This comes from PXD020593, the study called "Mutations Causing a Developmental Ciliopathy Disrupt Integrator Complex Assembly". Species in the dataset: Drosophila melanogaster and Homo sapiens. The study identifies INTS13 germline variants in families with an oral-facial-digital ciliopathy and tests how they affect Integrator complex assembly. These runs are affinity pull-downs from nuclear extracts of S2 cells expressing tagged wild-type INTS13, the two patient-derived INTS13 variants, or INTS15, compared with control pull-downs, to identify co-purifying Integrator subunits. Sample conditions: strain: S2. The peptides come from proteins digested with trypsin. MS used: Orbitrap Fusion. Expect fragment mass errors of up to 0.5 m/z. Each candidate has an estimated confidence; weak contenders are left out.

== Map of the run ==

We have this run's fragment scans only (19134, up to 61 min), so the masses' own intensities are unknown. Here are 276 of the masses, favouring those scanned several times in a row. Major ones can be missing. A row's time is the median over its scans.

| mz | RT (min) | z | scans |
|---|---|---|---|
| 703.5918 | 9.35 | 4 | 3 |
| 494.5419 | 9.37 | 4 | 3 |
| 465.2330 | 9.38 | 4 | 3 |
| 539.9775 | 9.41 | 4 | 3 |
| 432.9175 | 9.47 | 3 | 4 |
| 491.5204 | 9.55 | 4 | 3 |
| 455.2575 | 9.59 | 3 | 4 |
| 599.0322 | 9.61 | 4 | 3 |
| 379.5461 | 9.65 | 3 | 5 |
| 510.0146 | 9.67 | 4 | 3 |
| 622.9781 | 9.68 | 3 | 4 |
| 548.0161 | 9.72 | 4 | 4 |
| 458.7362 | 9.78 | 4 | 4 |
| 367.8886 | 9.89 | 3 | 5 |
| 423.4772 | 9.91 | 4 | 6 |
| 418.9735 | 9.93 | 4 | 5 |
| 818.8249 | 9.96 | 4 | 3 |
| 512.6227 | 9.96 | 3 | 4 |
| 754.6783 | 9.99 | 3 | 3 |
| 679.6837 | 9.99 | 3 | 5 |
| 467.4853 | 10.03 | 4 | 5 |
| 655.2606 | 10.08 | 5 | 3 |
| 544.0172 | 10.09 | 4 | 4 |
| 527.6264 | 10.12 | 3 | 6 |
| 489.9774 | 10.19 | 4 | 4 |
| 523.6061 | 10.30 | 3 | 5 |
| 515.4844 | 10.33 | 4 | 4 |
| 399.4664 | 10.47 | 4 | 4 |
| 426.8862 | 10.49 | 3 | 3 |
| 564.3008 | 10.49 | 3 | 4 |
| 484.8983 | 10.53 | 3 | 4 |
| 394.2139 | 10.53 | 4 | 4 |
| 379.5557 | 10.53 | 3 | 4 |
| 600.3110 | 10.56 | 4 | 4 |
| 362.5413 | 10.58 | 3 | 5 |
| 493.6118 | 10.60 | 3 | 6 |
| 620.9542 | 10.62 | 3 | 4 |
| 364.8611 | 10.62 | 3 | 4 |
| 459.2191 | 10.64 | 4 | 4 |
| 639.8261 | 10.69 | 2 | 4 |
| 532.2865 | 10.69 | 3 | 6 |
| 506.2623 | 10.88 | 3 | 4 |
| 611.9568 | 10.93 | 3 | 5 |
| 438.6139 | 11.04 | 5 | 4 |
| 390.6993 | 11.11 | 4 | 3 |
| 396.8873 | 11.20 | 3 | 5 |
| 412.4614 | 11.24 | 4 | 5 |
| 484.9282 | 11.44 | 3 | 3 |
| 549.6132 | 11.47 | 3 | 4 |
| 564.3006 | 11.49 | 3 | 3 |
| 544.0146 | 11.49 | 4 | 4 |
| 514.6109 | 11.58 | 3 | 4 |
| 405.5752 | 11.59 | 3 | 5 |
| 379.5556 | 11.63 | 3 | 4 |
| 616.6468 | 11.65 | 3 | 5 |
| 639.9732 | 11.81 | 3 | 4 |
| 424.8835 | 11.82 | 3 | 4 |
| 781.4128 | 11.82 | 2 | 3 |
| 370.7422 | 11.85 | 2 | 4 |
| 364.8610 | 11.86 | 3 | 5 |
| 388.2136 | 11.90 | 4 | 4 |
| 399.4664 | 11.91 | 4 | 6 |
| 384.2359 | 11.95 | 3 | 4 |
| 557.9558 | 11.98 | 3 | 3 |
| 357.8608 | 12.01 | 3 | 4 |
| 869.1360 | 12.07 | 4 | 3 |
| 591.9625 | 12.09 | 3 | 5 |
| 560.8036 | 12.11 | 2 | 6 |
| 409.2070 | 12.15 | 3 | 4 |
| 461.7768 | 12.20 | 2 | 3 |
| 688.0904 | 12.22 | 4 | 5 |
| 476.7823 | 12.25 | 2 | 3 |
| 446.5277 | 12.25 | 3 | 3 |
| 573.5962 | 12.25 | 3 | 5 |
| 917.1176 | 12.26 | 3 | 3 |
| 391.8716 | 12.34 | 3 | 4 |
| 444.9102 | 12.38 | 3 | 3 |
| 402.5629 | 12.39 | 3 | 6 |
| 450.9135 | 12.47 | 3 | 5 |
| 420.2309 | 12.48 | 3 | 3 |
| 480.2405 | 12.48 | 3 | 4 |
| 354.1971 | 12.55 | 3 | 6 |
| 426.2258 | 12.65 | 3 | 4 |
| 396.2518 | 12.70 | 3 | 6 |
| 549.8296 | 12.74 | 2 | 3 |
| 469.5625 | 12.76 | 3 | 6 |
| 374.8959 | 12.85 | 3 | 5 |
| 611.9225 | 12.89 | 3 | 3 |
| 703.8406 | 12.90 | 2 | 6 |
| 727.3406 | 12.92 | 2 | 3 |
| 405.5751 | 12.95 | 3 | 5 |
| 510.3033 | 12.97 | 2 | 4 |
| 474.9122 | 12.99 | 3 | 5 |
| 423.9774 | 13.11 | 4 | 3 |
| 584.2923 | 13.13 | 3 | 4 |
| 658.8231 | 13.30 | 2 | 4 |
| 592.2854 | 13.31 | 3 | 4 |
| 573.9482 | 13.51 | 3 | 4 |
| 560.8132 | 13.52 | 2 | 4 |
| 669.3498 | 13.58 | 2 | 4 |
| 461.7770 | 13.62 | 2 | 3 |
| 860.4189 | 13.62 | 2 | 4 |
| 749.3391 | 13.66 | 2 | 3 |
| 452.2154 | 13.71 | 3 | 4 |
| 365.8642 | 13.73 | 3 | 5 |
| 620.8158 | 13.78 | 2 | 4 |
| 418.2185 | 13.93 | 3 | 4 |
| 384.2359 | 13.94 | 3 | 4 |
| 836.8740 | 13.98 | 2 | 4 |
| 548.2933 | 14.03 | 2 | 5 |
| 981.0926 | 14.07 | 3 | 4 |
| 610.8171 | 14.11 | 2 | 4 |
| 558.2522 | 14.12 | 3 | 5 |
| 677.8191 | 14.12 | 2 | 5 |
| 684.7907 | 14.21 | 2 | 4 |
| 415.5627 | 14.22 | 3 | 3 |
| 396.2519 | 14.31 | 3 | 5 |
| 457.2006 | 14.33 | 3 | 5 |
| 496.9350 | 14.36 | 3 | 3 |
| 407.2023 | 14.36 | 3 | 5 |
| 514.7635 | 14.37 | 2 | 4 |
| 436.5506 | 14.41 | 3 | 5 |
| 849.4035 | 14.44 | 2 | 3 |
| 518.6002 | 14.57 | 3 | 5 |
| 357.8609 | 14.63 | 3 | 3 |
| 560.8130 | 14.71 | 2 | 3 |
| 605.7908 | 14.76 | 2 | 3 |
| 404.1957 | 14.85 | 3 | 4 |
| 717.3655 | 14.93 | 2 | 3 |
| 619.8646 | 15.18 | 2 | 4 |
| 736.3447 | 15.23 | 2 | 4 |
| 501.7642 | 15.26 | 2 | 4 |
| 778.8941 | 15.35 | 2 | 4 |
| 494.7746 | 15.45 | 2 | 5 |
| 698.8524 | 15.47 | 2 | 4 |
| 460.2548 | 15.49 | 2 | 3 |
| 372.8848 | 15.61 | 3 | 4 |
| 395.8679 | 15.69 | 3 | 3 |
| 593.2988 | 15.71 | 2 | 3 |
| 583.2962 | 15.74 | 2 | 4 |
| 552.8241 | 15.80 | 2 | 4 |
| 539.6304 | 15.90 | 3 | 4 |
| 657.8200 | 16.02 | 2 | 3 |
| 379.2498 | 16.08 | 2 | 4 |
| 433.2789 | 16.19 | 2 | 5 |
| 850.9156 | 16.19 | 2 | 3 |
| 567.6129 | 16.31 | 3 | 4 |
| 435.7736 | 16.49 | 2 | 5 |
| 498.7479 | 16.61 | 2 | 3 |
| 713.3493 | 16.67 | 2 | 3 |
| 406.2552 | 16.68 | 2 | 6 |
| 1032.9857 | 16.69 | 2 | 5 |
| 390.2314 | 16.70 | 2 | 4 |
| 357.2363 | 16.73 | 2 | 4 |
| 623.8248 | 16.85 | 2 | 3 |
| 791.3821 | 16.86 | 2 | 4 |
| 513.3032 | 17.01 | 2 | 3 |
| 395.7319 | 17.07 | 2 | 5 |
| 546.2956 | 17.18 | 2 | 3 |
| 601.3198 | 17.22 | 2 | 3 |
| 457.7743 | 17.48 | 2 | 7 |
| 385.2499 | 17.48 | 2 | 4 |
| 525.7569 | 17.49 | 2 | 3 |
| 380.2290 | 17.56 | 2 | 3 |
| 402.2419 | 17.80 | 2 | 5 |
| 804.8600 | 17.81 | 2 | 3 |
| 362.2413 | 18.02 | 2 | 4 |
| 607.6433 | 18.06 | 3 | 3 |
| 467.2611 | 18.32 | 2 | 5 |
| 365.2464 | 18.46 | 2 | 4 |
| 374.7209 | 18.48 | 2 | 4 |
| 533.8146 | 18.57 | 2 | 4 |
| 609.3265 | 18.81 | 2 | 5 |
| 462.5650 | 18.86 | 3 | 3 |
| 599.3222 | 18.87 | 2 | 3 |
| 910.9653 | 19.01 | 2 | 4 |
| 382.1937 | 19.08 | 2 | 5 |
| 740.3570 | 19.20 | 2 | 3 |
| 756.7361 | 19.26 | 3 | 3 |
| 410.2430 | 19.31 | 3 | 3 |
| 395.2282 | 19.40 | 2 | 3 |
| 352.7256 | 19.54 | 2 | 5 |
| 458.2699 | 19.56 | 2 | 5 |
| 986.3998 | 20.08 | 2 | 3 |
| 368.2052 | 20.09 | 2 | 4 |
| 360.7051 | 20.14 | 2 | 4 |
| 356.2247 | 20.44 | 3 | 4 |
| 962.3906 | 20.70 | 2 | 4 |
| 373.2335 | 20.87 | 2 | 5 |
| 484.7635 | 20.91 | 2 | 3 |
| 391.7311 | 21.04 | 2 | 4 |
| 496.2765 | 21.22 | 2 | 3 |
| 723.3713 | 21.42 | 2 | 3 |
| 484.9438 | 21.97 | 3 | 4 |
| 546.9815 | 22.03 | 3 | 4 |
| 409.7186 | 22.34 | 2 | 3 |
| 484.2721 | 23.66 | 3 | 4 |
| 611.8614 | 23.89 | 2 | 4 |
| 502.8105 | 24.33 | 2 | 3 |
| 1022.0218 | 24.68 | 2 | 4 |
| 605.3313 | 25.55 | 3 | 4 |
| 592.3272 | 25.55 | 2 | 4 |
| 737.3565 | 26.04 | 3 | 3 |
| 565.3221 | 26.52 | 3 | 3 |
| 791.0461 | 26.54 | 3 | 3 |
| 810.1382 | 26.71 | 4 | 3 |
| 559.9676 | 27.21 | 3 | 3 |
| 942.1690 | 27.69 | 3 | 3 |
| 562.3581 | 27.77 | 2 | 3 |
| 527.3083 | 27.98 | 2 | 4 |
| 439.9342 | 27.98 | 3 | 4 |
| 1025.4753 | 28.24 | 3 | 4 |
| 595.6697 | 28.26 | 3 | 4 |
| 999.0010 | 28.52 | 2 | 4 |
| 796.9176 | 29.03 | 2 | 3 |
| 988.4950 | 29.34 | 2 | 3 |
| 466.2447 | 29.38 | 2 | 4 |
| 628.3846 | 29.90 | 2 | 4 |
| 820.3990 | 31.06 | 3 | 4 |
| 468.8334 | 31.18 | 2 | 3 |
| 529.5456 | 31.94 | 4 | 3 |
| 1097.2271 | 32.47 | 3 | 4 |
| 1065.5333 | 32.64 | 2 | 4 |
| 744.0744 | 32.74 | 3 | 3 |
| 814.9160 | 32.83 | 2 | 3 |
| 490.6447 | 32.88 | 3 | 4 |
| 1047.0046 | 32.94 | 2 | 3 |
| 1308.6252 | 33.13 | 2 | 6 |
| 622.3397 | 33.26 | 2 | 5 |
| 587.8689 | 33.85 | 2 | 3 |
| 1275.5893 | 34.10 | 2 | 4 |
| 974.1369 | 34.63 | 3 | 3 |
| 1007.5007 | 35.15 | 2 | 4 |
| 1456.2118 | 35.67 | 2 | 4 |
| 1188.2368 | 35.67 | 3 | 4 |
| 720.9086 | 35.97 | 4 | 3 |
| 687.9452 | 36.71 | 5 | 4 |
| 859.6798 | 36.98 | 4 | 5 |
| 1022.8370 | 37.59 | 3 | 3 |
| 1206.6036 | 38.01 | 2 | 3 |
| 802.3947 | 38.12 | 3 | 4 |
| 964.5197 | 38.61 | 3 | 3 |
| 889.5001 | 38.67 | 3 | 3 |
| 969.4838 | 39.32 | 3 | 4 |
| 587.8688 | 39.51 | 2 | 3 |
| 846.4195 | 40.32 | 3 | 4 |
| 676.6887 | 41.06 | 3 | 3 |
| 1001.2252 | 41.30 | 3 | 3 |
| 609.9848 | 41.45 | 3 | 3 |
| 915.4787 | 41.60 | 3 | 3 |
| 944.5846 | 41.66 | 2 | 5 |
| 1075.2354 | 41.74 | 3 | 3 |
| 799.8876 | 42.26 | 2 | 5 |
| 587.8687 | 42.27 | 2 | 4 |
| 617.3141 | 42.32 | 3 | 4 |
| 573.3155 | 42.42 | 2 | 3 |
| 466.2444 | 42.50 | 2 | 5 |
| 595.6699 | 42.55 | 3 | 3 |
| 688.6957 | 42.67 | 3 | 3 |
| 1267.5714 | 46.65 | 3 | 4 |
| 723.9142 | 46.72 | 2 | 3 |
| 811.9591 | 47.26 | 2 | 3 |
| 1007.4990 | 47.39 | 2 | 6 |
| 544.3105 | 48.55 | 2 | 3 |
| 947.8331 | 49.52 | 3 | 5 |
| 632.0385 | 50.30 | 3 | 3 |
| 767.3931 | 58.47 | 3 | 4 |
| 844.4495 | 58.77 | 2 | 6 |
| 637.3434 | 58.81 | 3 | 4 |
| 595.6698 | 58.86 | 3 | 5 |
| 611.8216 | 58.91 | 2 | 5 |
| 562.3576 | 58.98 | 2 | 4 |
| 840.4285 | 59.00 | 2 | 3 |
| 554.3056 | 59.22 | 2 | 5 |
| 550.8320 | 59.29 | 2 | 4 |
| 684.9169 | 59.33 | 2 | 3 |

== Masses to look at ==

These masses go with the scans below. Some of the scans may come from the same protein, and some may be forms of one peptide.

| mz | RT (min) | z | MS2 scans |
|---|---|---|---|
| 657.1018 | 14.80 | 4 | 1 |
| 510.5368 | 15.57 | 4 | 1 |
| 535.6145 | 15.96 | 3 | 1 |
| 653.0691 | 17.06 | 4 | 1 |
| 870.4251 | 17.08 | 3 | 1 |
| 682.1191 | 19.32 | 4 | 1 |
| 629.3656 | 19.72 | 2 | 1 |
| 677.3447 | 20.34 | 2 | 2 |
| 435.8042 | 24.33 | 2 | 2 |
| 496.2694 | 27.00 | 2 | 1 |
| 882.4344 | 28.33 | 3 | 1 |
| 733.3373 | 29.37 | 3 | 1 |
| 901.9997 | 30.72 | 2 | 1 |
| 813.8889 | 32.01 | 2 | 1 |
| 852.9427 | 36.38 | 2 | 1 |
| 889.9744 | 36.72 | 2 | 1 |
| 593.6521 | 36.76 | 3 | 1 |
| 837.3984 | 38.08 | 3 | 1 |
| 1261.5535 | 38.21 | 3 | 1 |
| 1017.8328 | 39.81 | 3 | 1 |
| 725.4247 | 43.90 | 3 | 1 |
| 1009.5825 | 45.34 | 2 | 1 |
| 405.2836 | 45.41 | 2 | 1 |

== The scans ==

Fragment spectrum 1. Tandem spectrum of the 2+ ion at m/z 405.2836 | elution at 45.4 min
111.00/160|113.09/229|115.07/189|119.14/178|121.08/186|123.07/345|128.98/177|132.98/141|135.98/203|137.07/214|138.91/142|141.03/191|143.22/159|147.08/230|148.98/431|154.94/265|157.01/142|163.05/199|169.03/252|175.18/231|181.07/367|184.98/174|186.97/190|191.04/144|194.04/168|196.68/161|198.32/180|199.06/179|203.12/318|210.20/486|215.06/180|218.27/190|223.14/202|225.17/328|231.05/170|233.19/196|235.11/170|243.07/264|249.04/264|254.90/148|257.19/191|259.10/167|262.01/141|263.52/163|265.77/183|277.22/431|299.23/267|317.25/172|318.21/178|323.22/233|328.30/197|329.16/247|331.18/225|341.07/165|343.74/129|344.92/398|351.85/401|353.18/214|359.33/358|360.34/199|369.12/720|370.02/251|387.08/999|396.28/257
Candidates, best first: not identified

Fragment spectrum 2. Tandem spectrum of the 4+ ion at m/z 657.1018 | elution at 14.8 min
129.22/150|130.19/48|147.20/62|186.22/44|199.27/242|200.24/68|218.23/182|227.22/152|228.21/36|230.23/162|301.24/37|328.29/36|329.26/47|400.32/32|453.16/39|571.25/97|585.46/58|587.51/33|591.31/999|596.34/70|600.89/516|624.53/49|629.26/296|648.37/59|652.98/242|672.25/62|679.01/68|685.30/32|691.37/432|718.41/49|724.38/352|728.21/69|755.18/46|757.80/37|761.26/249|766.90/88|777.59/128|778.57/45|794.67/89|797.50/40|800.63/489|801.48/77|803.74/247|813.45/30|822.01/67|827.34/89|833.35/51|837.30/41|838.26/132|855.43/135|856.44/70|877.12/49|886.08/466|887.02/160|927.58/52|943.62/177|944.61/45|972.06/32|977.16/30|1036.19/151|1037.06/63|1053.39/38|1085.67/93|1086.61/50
Candidates, best first:
1. ILTQVGKDPTTDRPTQLREEEAK (confidence 0.99)
From: Another transcription unit protein (Atu, Q94546)
Identified fragments: 129.22 is y1-H2O, 147.20 is y1, 199.27 is a2, 218.23 is y2, 227.22 is b2, 328.29 is b3, 329.26 is y3-H2O, 591.31 is y15(3+), 600.89 is y10(2+), 629.26 is y16(3+), 652.98 is parent-H2O(4+), 679.01 is y11(2+), 691.37 is y18(3+), 724.38 is y19(3+), 761.26 is y6, 766.90 is y20(3+), 800.63 is y21(3+), 803.74 is b21(3+) or b15-H2O(2+), 827.34 is b22(3+), 838.26 is y22(3+), 855.43 is b8, 886.08 is y15(2+), 943.62 is y16(2+), 1036.19 is y18(2+), 1085.67 is y19(2+)

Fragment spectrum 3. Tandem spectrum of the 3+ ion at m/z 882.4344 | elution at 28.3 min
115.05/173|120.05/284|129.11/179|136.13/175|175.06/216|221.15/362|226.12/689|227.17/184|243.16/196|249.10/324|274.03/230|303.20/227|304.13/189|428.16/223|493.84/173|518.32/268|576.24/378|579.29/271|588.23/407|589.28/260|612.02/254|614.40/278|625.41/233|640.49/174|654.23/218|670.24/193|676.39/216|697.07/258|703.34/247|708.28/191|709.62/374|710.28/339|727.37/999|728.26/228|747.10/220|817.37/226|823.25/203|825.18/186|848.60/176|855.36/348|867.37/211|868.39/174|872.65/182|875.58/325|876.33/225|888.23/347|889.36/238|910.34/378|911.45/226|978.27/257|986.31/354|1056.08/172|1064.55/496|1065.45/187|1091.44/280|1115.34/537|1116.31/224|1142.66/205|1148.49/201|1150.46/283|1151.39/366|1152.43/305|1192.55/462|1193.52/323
Candidates, best first:
1. TFLSEREDLTPQIEMFEFKER (confidence 0.99)
From: Integrator complex subunit 1 (IntS1, Q9W1C5)
Identified fragments: 120.05 is Imm-F, 175.06 is y1, 221.15 is a2, 249.10 is b2, 304.13 is y2, 428.16 is y6(2+), 493.84 is y7(2+), 579.29 is y4, 708.28 is y5, 709.62 is b12(2+), 727.37 is y11(2+), 855.36 is y6, 876.33 is parent-H2O(3+), 978.27 is b8, 986.31 is y7, 1091.44 is b9, 1115.34 is y8, 1116.31 is y8 iso1, 1142.66 is y18(2+), 1192.55 is b10, 1193.52 is b10 iso1

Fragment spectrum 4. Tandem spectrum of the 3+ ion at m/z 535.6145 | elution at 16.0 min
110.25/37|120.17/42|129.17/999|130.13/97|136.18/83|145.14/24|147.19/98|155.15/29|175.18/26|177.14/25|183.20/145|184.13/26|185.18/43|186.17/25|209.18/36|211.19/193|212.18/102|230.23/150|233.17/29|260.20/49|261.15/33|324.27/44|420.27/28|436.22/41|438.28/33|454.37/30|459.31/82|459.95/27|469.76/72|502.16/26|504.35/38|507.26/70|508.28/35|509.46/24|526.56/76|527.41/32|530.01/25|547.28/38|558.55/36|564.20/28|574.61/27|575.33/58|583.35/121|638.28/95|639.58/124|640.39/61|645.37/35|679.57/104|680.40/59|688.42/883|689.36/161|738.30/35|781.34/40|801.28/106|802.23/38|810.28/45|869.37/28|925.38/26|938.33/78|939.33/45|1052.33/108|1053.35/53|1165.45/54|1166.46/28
Candidates, best first:
1. TKPLINHYMSC[Carbamidomethyl]LK (confidence 0.99)
From: Integrator complex subunit 1 (IntS1, Q9W1C5)
Identified fragments: 129.17 is y1-H2O, 136.18 is Imm-Y, 147.19 is y1, 230.23 is b2, 260.20 is y2, 420.27 is y3, 459.31 is y11(3+), 469.76 is y7(2+), 507.26 is y4, 583.35 is y9(2+), 638.28 is y5, 639.58 is y10(2+), 679.57 is y11-H2O(2+), 688.42 is y11(2+), 801.28 is y6, 802.23 is y6 iso1, 938.33 is y7, 939.33 is y7 iso1, 1052.33 is y8, 1053.35 is y8 iso1, 1165.45 is y9, 1166.46 is y9 iso1

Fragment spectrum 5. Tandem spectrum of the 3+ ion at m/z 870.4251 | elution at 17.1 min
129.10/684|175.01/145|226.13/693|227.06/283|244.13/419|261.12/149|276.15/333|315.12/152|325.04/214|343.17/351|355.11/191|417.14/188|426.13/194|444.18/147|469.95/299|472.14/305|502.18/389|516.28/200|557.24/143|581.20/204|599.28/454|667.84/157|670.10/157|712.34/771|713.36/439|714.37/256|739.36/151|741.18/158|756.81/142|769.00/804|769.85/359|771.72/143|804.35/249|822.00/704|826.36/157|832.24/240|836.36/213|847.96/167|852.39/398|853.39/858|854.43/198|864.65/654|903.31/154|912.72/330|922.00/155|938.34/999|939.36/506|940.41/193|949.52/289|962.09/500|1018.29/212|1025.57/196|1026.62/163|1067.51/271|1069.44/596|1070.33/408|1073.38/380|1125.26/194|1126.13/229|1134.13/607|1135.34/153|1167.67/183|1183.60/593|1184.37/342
Candidates, best first:
1. DKVESQVESAPKEDEPEPLPETR (confidence 0.99)
From: Another transcription unit protein (Atu, Q94546)
Identified fragments: 175.01 is y1, 244.13 is b2, 276.15 is y2, 315.12 is a3, 325.04 is b3-H2O, 343.17 is b3, 444.18 is a4, 469.95 is y8(2+), 472.14 is b4, 502.18 is y4, 712.34 is y6, 713.36 is y6 iso1, 769.00 is y13(2+), 771.72 is b14(2+), 804.35 is y14(2+), 832.24 is y22(3+), 836.36 is b15(2+), 847.96 is y15(2+), 864.65 is parent-H2O(3+), 912.72 is y16(2+), 938.34 is y8, 939.36 is y8 iso1, 949.52 is b17(2+), 962.09 is y17(2+), 1067.51 is y9, 1069.44 is y19(2+), 1073.38 is b10, 1134.13 is y20(2+), 1167.67 is b21(2+), 1183.60 is y21(2+)

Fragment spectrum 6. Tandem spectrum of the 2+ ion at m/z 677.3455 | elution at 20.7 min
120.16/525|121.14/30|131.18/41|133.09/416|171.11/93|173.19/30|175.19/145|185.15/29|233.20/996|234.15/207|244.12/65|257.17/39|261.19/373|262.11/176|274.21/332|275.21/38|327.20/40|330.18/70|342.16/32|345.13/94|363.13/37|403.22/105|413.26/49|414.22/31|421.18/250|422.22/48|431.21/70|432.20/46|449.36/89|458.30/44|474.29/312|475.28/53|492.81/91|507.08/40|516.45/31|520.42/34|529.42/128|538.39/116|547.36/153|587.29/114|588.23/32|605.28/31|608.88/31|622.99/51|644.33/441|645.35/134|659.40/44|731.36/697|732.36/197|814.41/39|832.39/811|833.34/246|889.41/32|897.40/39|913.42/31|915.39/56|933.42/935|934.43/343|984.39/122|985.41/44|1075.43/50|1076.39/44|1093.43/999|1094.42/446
Candidates, best first:
1. FLC[Carbamidomethyl]TTSGIAEVR (confidence 0.99)
From: Integrator complex subunit 1 (IntS1, Q9W1C5)
Identified fragments: 175.19 is y1, 233.20 is a2, 244.12 is b2-NH3, 257.17 is y2-NH3, 261.19 is b2, 274.21 is y2, 403.22 is y3, 421.18 is b3, 422.22 is b3 iso1, 474.29 is y4, 475.28 is y4 iso1, 538.39 is y10-H2O(2+), 547.36 is y10(2+), 587.29 is y5, 588.23 is y5 iso1, 605.28 is b5-H2O, 644.33 is y6, 645.35 is y6 iso1, 731.36 is y7, 732.36 is y7 iso1, 814.41 is y8-H2O, 832.39 is y8, 833.34 is y8 iso1, 915.39 is y9-H2O, 933.42 is y9, 934.43 is y9 iso1, 1075.43 is y10-H2O, 1093.43 is y10, 1094.42 is y10 iso1

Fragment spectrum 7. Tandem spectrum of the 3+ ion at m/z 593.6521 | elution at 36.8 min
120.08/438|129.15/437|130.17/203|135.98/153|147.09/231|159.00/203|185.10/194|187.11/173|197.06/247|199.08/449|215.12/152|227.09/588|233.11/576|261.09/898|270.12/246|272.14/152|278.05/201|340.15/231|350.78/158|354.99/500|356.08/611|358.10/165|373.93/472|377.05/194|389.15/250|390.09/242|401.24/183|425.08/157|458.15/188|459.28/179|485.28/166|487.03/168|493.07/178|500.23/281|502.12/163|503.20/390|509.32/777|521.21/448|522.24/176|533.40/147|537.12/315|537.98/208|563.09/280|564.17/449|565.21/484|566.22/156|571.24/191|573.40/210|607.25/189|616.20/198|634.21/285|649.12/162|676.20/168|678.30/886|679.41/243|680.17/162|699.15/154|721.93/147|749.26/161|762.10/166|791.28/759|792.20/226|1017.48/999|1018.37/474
Candidates, best first:
1. EMIFLQPEILSTVMK (confidence 0.99)
From: Integrator complex subunit 1 (IntS1, Q9W1C5)
Identified fragments: 120.08 is Imm-F, 147.09 is y1, 233.11 is a2, 278.05 is y2, 356.08 is b3-H2O, 377.05 is y3, 503.20 is b4-H2O, 509.32 is y9(2+), 521.21 is b4, 522.24 is b4 iso1, 565.21 is y5, 566.22 is y5 iso1, 573.40 is y10(2+), 616.20 is b5-H2O, 634.21 is b5, 678.30 is y6, 679.41 is y6 iso1, 791.28 is y7, 792.20 is y7 iso1, 1017.48 is y9, 1018.37 is y9 iso1

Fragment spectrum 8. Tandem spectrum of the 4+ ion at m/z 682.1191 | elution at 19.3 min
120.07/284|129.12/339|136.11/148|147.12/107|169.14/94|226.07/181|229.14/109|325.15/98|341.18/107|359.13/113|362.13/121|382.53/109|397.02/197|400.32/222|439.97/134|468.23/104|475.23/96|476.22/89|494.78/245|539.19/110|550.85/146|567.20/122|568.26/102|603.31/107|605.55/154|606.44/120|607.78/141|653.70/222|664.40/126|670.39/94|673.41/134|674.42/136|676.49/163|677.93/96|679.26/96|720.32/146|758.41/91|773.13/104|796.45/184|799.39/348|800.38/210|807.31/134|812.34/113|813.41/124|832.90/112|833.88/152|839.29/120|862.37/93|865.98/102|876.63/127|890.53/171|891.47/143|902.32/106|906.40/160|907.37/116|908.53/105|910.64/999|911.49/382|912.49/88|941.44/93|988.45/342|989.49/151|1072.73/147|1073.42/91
Candidates, best first:
1. GGPQGGKPAGVPSRPPNAPGFPVQISQK (confidence 0.99)
From: LD23647p (Dmel\CG5787, Q9VK59)
Identified fragments: 120.07 is Imm-F, 129.12 is y1-H2O, 147.12 is y1, 362.13 is y3, 397.02 is b5, 400.32 is y7(2+), 475.23 is y4, 550.85 is y10(2+), 603.31 is y5, 679.26 is b8, 799.39 is y7, 800.38 is y7 iso1, 807.31 is b10, 813.41 is b18(2+), 862.37 is y16(2+) or b19(2+), 890.53 is b20(2+), 906.40 is b11, 907.37 is b11 iso1, 910.64 is y17(2+), 988.45 is y19(2+), 1072.73 is y21(2+), 1073.42 is b13-NH3

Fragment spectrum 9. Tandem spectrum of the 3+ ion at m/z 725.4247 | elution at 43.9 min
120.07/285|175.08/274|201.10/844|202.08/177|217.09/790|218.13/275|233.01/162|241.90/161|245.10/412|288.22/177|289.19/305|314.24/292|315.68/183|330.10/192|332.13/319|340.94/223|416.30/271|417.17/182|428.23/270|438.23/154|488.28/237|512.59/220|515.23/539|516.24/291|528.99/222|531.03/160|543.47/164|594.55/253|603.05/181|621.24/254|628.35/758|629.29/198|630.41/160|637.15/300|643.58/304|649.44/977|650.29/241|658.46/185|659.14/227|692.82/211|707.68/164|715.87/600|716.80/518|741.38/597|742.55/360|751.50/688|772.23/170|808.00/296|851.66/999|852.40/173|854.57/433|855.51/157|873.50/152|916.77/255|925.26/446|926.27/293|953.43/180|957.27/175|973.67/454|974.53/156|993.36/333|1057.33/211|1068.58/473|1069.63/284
Candidates, best first:
1. DIPFSIANTFDVLLLVIKR (confidence 0.99)
From: Integrator complex subunit 1 (IntS1, Q9W1C5)
Identified fragments: 120.07 is Imm-F, 175.08 is y1, 201.10 is a2, 416.30 is y3, 515.23 is y4, 628.35 is y5, 629.29 is y5 iso1, 649.44 is y17(3+), 659.14 is y11(2+), 715.87 is y12(2+), 741.38 is y6, 742.55 is y6 iso1, 751.50 is y13(2+), 808.00 is y14(2+), 851.66 is y15(2+), 854.57 is y7, 855.51 is y7 iso1, 925.26 is y16(2+), 973.67 is y17(2+), 1068.58 is y9, 1069.63 is y9 iso1

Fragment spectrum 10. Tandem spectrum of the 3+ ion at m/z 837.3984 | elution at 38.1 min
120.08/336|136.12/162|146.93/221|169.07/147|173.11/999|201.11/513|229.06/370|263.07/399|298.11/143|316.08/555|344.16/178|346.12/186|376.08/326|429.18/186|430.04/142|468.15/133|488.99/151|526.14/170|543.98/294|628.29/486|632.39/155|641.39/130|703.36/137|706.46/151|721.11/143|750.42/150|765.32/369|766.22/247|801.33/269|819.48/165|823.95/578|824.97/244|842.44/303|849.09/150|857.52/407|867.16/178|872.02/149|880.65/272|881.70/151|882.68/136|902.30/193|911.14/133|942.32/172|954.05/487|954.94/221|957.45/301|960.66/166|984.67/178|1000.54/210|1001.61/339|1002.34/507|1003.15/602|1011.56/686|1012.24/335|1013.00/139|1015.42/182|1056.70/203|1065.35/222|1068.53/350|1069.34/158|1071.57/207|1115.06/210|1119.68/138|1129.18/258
Candidates, best first:
1. FDIIDFLFSMSEYHHPENIR (confidence 0.99)
From: Integrator complex subunit 1 (IntS1, Q9W1C5)
Identified fragments: 120.08 is Imm-F, 136.12 is Imm-Y, 263.07 is b2, 376.08 is b3, 628.29 is y5, 632.39 is y10-H2O(2+), 641.39 is y10(2+), 750.42 is y12(2+), 765.32 is y6, 823.95 is y13(2+), 880.65 is y14(2+), 902.30 is y7, 954.05 is y15(2+), 1011.56 is y16(2+) or b8, 1065.35 is y8

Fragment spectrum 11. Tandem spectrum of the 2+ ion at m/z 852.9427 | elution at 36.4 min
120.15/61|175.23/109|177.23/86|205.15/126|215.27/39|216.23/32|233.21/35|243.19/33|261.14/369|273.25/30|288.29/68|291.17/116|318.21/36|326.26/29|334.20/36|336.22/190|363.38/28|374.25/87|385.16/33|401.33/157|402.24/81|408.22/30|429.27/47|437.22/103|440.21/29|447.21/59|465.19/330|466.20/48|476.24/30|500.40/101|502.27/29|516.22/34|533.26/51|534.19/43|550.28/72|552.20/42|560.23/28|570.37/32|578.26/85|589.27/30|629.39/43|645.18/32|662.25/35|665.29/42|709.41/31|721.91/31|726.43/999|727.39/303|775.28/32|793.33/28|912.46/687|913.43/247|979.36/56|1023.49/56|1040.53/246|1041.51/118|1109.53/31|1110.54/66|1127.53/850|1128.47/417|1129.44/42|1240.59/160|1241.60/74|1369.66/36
Candidates, best first:
1. GFMEISQWPEVLLR (confidence 0.99)
From: Integrator complex subunit 1 (IntS1, Q9W1C5)
Identified fragments: 120.15 is Imm-F, 175.23 is y1, 177.23 is a2, 205.15 is b2, 288.29 is y2, 318.21 is b3-H2O, 336.22 is b3, 401.33 is y3, 437.22 is a4, 447.21 is b4-H2O, 465.19 is b4, 466.20 is b4 iso1, 500.40 is y4, 550.28 is a5, 560.23 is b5-H2O, 578.26 is b5, 629.39 is y5, 665.29 is b6, 709.41 is y6-NH3, 726.43 is y6, 727.39 is y6 iso1, 775.28 is b7-H2O, 793.33 is b7, 912.46 is y7, 913.43 is y7 iso1, 979.36 is b8, 1023.49 is y8-NH3, 1040.53 is y8, 1041.51 is y8 iso1, 1109.53 is y9-H2O, 1110.54 is y9-NH3, 1127.53 is y9, 1128.47 is y9 iso1, 1240.59 is y10, 1241.60 is y10 iso1, 1369.66 is y11

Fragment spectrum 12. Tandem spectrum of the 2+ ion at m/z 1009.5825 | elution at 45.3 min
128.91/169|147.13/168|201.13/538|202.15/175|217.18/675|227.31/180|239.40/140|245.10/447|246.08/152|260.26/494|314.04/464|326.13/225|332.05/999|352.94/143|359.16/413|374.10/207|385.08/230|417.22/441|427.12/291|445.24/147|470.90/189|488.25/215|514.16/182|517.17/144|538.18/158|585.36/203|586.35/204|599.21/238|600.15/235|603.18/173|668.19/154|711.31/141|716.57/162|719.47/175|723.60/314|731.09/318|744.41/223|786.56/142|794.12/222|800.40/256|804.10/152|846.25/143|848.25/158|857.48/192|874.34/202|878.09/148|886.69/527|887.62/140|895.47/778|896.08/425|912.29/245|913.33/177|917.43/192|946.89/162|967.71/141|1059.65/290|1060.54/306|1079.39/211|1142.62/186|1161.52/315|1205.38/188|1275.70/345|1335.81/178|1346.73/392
Relative to scan 9, this peptide measures about 156.10 Da lighter. Shifted by that mass, divided by the ion's charge: scan 9's y3 to 260.26 (y2 here), y4 to 359.16 (y3 here), y6 to 585.36 (y5 here), y17(2+) to 895.47 (y16(2+) here).
Candidates, best first:
1. DIPFSIANTFDVLLLVIK (confidence 0.99)
From: Integrator complex subunit 1 (IntS1, Q9W1C5)
Identified fragments: 147.13 is y1, 201.13 is a2, 260.26 is y2, 326.13 is b3, 359.16 is y3, 445.24 is a4, 585.36 is y5, 744.41 is b7, 895.47 is y16(2+), 1059.65 is y9, 1142.62 is y10-H2O

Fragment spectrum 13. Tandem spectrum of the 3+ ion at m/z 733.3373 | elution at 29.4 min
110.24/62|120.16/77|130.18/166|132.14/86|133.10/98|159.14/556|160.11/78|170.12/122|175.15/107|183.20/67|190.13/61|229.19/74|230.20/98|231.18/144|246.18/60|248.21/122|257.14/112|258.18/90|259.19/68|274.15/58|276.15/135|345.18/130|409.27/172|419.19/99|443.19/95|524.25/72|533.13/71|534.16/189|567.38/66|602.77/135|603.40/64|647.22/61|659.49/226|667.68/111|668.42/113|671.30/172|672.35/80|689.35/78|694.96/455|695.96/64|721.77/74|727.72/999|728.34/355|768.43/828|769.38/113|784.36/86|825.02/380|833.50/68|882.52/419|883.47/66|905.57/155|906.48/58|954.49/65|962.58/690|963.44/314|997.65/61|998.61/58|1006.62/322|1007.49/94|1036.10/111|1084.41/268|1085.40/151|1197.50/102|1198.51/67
Candidates, best first:
1. WSDGSMSLHLGNEIFDAYR (confidence 0.99)
From: Another transcription unit protein (Atu, Q94546)
Identified fragments: 110.24 is Imm-H, 120.16 is Imm-F, 159.14 is Imm-W, 175.15 is y1, 246.18 is a2, 274.15 is b2, 409.27 is y3, 524.25 is y4, 533.13 is b5, 667.68 is y11(2+), 671.30 is y5, 672.35 is y5 iso1, 727.72 is parent-H2O(3+), 784.36 is y6, 833.50 is y14(2+), 905.57 is y16(2+), 997.65 is y18-H2O(2+), 1006.62 is y18(2+), 1084.41 is y9, 1085.40 is y9 iso1, 1197.50 is y10, 1198.51 is y10 iso1

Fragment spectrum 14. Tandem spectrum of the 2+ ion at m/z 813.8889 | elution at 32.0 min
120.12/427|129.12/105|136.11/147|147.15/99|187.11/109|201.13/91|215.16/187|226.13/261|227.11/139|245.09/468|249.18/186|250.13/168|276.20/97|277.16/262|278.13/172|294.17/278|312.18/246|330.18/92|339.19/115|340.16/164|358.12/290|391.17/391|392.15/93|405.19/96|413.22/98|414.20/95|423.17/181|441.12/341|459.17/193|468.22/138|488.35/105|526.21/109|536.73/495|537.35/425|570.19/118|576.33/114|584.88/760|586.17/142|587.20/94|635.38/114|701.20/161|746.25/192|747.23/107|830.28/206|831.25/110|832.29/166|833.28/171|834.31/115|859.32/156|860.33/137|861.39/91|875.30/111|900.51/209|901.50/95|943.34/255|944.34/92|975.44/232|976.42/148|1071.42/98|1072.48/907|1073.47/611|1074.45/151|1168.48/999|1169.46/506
Candidates, best first:
1. EDLTPQIEMFEFK (confidence 0.99)
From: Integrator complex subunit 1 (IntS1, Q9W1C5)
Identified fragments: 120.12 is Imm-F, 129.12 is y1-H2O, 147.15 is y1, 245.09 is b2, 276.20 is y2-H2O, 277.16 is y2-NH3, 294.17 is y2, 330.18 is a3, 340.16 is b3-H2O, 358.12 is b3, 405.19 is y3-H2O, 423.17 is y3, 441.12 is b4-H2O, 459.17 is b4, 536.73 is y8(2+), 570.19 is y4, 584.88 is y9(2+), 635.38 is y10(2+), 701.20 is y5, 830.28 is y6, 831.25 is y6 iso1, 943.34 is y7, 944.34 is y7 iso1, 1071.42 is y8, 1168.48 is y9, 1169.46 is y9 iso1

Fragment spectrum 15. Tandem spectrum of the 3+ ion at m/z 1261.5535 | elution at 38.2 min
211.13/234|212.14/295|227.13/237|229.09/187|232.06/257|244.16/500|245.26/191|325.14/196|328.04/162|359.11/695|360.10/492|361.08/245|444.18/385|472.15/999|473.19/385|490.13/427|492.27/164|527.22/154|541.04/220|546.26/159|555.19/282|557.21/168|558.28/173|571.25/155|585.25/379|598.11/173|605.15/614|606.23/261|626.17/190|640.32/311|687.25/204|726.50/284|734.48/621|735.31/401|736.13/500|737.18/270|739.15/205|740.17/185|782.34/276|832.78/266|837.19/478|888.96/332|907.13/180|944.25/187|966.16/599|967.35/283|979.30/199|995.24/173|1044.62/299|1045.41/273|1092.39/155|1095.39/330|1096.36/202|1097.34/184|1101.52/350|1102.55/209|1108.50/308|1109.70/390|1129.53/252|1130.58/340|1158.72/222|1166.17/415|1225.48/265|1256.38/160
Candidates, best first:
1. LPNFLSVVTHPFDPETYEDEIDEEETMDEEGR (confidence 0.99)
From: Another transcription unit protein (Atu, Q94546)
Identified fragments: 211.13 is b2, 232.06 is y2, 325.14 is b3, 361.08 is y3, 472.15 is b4, 473.19 is b4 iso1, 490.13 is y4, 555.19 is b10(2+), 557.21 is a5, 585.25 is b5, 605.15 is y5, 606.23 is y5 iso1, 734.48 is b13(2+), 736.13 is y6, 737.18 is y6 iso1, 837.19 is y7, 888.96 is b16-H2O(2+), 966.16 is y8, 967.35 is y8 iso1, 979.30 is b17(2+), 995.24 is y16(2+), 1092.39 is b19-H2O(2+), 1095.39 is y9, 1096.36 is y9 iso1, 1101.52 is b19(2+), 1108.50 is b10, 1109.70 is y18(2+), 1158.72 is y19(2+), 1166.17 is b20(2+)

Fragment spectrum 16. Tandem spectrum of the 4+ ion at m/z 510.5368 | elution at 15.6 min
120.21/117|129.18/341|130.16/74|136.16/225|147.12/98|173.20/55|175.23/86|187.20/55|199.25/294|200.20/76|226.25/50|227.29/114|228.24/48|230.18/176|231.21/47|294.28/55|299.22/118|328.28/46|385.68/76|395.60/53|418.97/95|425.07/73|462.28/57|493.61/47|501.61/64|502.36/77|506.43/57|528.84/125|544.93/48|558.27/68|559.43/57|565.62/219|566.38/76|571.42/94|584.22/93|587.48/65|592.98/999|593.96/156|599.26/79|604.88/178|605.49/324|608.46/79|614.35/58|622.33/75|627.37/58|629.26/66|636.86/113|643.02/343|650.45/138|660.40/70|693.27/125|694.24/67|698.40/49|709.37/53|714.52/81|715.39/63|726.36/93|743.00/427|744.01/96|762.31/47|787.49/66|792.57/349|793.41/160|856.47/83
Against scan 2, this peptide measures about 586.26 Da lighter. Shared peaks include that scan's b2 and b3. Shifted by that mass, divided by the ion's charge: scan 2's y6 to 175.23 (y1 here), y15(2+) to 592.98 (y10(2+) here), y16(2+) to 650.45 (y11(2+) here), y18(2+) to 743.00 (y13(2+) here), y19(2+) to 792.57 (y14(2+) here).
Candidates, best first:
1. ILTQVGKDPTTDRPTQLR (confidence 0.99)
From: Another transcription unit protein (Atu, Q94546)
Identified fragments: 175.23 is y1, 199.25 is a2, 227.29 is b2, 328.28 is b3, 528.84 is y14(3+), 571.42 is y15(3+), 592.98 is y10(2+), 605.49 is y16(3+), 614.35 is y5, 643.02 is y17(3+), 650.45 is y11(2+), 714.52 is y12(2+), 743.00 is y13(2+), 792.57 is y14(2+), 856.47 is y15(2+)

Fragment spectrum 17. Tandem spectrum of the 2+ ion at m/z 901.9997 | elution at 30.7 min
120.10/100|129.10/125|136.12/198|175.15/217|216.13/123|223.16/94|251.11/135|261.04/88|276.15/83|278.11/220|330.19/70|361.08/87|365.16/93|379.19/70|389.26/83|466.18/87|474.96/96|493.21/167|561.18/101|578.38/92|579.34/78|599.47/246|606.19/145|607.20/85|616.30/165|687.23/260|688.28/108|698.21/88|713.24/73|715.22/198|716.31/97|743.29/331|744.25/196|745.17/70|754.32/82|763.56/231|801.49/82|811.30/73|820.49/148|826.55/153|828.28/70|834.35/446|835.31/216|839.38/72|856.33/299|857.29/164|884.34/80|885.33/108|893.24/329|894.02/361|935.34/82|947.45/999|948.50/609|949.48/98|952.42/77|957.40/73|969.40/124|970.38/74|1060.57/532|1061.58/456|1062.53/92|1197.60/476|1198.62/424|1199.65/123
Candidates, best first:
1. YNTNLHILFANLLTR (confidence 0.99)
From: Integrator complex subunit 1 (IntS1, Q9W1C5)
Identified fragments: 120.10 is Imm-F, 175.15 is y1, 261.04 is b2-NH3, 276.15 is y2, 278.11 is b2, 361.08 is b3-H2O, 379.19 is b3, 389.26 is y3, 493.21 is b4, 599.47 is y10(2+), 606.19 is b5, 616.30 is y5, 687.23 is y6, 688.28 is y6 iso1, 715.22 is a6, 743.29 is b6, 744.25 is b6 iso1, 763.56 is y13(2+), 811.30 is y14-H2O(2+), 820.49 is y14(2+), 828.28 is a7, 834.35 is y7, 835.31 is y7 iso1, 839.38 is b7-NH3, 856.33 is b7, 857.29 is b7 iso1, 893.24 is parent-H2O(2+), 947.45 is y8, 948.50 is y8 iso1, 952.42 is b8-NH3, 969.40 is b8, 970.38 is b8 iso1, 1060.57 is y9, 1061.58 is y9 iso1, 1197.60 is y10, 1198.62 is y10 iso1

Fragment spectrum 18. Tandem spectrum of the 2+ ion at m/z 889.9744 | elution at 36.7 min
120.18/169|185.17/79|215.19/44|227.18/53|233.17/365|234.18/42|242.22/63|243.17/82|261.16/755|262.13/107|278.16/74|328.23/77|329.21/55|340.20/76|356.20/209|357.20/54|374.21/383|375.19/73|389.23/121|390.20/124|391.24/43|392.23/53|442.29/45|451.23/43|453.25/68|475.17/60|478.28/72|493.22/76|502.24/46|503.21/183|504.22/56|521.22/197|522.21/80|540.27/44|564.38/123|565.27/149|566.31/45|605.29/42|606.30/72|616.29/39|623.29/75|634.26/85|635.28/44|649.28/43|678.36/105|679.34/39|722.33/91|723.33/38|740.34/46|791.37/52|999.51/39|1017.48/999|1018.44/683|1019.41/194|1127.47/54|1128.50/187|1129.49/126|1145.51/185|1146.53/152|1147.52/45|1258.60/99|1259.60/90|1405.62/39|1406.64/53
Same neutral mass as scan 7, at another charge and at about the same time. Recurring here: that scan's b4, b5, y2, y5, y6, y7 and y9.
Candidates, best first:
1. EMIFLQPEILSTVMK (confidence 0.99)
From: Integrator complex subunit 1 (IntS1, Q9W1C5)
Identified fragments: 120.18 is Imm-F, 233.17 is a2, 243.17 is b2-H2O, 261.16 is b2, 278.16 is y2, 356.20 is b3-H2O, 357.20 is b3-H2O iso1, 374.21 is b3, 375.19 is b3 iso1, 478.28 is y4, 493.22 is a4, 503.21 is b4-H2O, 504.22 is b4-H2O iso1, 521.22 is b4, 522.21 is b4 iso1, 564.38 is y10-H2O(2+), 565.27 is y5, 566.31 is y5 iso1, 606.30 is a5, 616.29 is b5-H2O, 634.26 is b5, 635.28 is b5 iso1, 678.36 is y6, 679.34 is y6 iso1, 791.37 is y7, 999.51 is y9-H2O, 1017.48 is y9, 1018.44 is y9 iso1, 1127.47 is y10-H2O, 1128.50 is y10-NH3, 1129.49 is y10-NH3 iso1, 1145.51 is y10, 1146.53 is y10 iso1, 1258.60 is y11, 1259.60 is y11 iso1, 1405.62 is y12

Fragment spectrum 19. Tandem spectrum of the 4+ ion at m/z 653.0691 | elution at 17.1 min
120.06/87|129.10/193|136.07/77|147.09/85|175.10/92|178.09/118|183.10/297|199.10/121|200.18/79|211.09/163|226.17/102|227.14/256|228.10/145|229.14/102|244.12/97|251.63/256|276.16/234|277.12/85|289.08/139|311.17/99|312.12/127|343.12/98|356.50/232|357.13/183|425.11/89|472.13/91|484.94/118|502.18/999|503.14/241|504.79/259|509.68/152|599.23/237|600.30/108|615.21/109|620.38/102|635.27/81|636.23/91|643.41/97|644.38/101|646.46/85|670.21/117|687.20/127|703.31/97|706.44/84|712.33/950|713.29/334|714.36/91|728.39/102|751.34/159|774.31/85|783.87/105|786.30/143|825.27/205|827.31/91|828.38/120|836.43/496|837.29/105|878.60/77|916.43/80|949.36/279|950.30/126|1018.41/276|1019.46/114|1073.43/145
The same neutral mass as scan 5, at another charge and at about the same time. Shared peaks include scan 5's b4, b10, b15(2+), b17(2+), y1, y2, y4 and y6.
Candidates, best first:
1. DKVESQVESAPKEDEPEPLPETR (confidence 0.99)
From: Another transcription unit protein (Atu, Q94546)
Identified fragments: 175.10 is y1, 244.12 is b2, 251.63 is y4(2+), 276.16 is y2, 343.12 is b3, 472.13 is b4, 502.18 is y4, 503.14 is y4 iso1, 615.21 is y5, 670.21 is b6-NH3, 687.20 is b6, 712.33 is y6, 713.29 is y6 iso1, 786.30 is b7, 827.31 is b15-H2O(2+), 836.43 is b15(2+), 949.36 is b17(2+), 1073.43 is b10

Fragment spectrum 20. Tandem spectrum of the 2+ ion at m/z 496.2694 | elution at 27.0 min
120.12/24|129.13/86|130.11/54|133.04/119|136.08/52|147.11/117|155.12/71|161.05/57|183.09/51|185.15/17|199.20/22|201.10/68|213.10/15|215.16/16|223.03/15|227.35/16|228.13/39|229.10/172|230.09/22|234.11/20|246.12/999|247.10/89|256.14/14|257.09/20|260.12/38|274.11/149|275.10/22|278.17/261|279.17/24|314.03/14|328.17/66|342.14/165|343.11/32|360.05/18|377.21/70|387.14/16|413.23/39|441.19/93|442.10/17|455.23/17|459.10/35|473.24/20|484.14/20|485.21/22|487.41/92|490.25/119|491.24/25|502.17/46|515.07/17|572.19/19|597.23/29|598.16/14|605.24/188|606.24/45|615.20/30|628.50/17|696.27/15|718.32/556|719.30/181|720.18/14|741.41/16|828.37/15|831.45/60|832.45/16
Candidates, best first:
1. C[Carbamidomethyl]IIDLVMK (confidence 0.99)
From: Eukaryotic translation initiation factor 3 subunit D-1 (eIF3d1, Q9VCK0)
Identified fragments: 129.13 is y1-H2O, 133.04 is a1, 147.11 is y1, 246.12 is a2, 257.09 is b2-NH3, 260.12 is y2-H2O, 274.11 is b2, 278.17 is y2, 377.21 is y3, 484.14 is b4-H2O, 487.41 is parent-H2O(2+), 490.25 is y4, 491.24 is y4 iso1, 502.17 is b4, 597.23 is b5-H2O, 598.16 is b5-H2O iso1, 605.24 is y5, 606.24 is y5 iso1, 615.20 is b5, 718.32 is y6, 719.30 is y6 iso1, 831.45 is y7, 832.45 is y7 iso1

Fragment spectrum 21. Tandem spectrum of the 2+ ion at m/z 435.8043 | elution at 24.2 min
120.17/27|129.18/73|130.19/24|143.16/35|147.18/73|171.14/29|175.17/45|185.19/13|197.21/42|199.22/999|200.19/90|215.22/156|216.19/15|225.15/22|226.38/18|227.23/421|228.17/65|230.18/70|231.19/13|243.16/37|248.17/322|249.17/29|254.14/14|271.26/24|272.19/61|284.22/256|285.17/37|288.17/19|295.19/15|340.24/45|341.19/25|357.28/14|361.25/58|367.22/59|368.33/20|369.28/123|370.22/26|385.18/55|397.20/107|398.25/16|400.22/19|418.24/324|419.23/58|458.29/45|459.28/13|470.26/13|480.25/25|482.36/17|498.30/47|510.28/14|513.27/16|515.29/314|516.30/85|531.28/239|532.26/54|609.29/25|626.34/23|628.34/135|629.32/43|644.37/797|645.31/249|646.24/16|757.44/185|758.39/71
Candidates, best first:
1. IILIGITK (confidence 0.99)
From: Integrator complex subunit 1 (IntS1, Q9W1C5)
Identified fragments: 129.18 is y1-H2O, 147.18 is y1, 199.22 is a2, 227.23 is b2, 230.18 is y2-H2O, 248.17 is y2, 340.24 is b3, 361.25 is y3, 418.24 is y4, 419.23 is y4 iso1, 531.28 is y5, 532.26 is y5 iso1, 626.34 is y6-H2O, 644.37 is y6, 645.31 is y6 iso1, 757.44 is y7, 758.39 is y7 iso1

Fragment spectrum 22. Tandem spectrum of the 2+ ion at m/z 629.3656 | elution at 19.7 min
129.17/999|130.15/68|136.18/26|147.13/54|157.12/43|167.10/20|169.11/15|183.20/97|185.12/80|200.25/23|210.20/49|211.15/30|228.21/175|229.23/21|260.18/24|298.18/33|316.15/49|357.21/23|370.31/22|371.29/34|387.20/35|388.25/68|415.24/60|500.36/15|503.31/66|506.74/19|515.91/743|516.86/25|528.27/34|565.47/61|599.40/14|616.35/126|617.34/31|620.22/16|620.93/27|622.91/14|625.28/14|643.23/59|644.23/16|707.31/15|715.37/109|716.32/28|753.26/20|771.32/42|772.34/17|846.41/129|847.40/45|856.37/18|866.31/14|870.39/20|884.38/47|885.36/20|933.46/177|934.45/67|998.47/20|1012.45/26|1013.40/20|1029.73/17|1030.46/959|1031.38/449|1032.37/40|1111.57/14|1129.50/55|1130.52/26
Candidates, best first:
1. KVPSMVLDQLK (confidence 0.99)
From: Integrator complex subunit 1 (IntS1, Q9W1C5)
Identified fragments: 129.17 is y1-H2O, 147.13 is y1, 200.25 is a2, 210.20 is b2-H2O, 228.21 is b2, 260.18 is y2, 370.31 is y3-H2O, 371.29 is y3-NH3, 388.25 is y3, 503.31 is y4, 515.91 is y9(2+), 565.47 is y10(2+), 616.35 is y5, 617.34 is y5 iso1, 625.28 is b6-NH3, 715.37 is y6, 716.32 is y6 iso1, 846.41 is y7, 847.40 is y7 iso1, 870.39 is b8, 933.46 is y8, 934.45 is y8 iso1, 998.47 is b9, 1012.45 is y9-H2O, 1030.46 is y9, 1031.38 is y9 iso1, 1129.50 is y10, 1130.52 is y10 iso1

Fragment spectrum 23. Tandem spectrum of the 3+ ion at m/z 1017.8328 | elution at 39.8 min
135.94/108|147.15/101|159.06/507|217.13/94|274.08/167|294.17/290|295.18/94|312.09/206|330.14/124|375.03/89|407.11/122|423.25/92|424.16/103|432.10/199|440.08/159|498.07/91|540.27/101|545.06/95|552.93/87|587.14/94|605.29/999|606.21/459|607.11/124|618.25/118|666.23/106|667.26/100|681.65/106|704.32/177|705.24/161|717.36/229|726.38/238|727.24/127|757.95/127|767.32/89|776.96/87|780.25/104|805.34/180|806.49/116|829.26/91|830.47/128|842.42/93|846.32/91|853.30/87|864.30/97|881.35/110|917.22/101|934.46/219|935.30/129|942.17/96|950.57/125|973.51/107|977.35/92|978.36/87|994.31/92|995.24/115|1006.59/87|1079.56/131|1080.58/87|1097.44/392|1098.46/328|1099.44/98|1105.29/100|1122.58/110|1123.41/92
Candidates, best first:
1. LYNQM[Oxidation]SQIQLDTVSWMYETVPTLFK (confidence 0.99)
From: Integrator complex subunit 1 (IntS1, Q9W1C5)
Identified fragments: 135.94 is Imm-Y, 147.15 is y1, 159.06 is Imm-W, 294.17 is y2, 407.11 is y3, 605.29 is y5, 606.21 is y5 iso1, 666.23 is b5, 704.32 is y6, 717.36 is b12-H2O(2+), 726.38 is b12(2+), 805.34 is y7, 806.49 is y7 iso1, 853.30 is a7, 864.30 is b7-NH3, 881.35 is b7, 934.46 is y8, 935.30 is y8 iso1, 977.35 is b8-NH3, 994.31 is b8, 1097.44 is y9, 1098.46 is y9 iso1

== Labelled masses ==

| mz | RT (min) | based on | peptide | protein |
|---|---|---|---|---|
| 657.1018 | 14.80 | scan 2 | ILTQVGKDPTTDRPTQLREEEAK | Atu |
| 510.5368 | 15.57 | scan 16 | ILTQVGKDPTTDRPTQLR | Atu |
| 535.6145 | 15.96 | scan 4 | TKPLINHYMSC[Carbamidomethyl]LK | IntS1 |
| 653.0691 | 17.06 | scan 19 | DKVESQVESAPKEDEPEPLPETR | Atu |
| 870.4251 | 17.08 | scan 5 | DKVESQVESAPKEDEPEPLPETR | Atu |
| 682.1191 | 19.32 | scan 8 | GGPQGGKPAGVPSRPPNAPGFPVQISQK | LD23647p (Q9VK59) |
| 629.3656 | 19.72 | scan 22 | KVPSMVLDQLK | IntS1 |
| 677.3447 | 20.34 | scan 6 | FLC[Carbamidomethyl]TTSGIAEVR | IntS1 |
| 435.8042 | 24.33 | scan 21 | IILIGITK | IntS1 |
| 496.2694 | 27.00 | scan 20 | C[Carbamidomethyl]IIDLVMK | eIF3d1 |
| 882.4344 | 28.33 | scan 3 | TFLSEREDLTPQIEMFEFKER | IntS1 |
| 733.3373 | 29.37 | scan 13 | WSDGSMSLHLGNEIFDAYR | Atu |
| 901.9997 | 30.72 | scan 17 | YNTNLHILFANLLTR | IntS1 |
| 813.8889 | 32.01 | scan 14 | EDLTPQIEMFEFK | IntS1 |
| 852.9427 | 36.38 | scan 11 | GFMEISQWPEVLLR | IntS1 |
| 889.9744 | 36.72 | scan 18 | EMIFLQPEILSTVMK | IntS1 |
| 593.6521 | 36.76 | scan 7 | EMIFLQPEILSTVMK | IntS1 |
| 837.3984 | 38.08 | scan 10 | FDIIDFLFSMSEYHHPENIR | IntS1 |
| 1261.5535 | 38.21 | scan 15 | LPNFLSVVTHPFDPETYEDEIDEEETMDEEGR | Atu |
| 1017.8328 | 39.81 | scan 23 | LYNQM[Oxidation]SQIQLDTVSWMYETVPTLFK | IntS1 |
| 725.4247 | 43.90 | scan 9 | DIPFSIANTFDVLLLVIKR | IntS1 |
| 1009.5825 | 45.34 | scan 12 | DIPFSIANTFDVLLLVIK | IntS1 |
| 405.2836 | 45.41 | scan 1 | unlabelled | - |

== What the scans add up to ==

- Scans 2, 5, 13, 15, 16 and 19: 5 peptides of Another transcription unit protein (Atu, Q94546). These scans cover residues 357-379, 400-431, 465-483 and 542-564 of its 725 residues.
- Scans 3, 4, 6, 7, 9, 10, 11, 12, 14, 17, 18, 21, 22 and 23: 13 peptides of Integrator complex subunit 1 (IntS1, Q9W1C5). These scans cover residues 175-203, 330-341, 393-420, 495-515, 558-582, 636-662, 679-698 and 814-824 of its 2053 residues.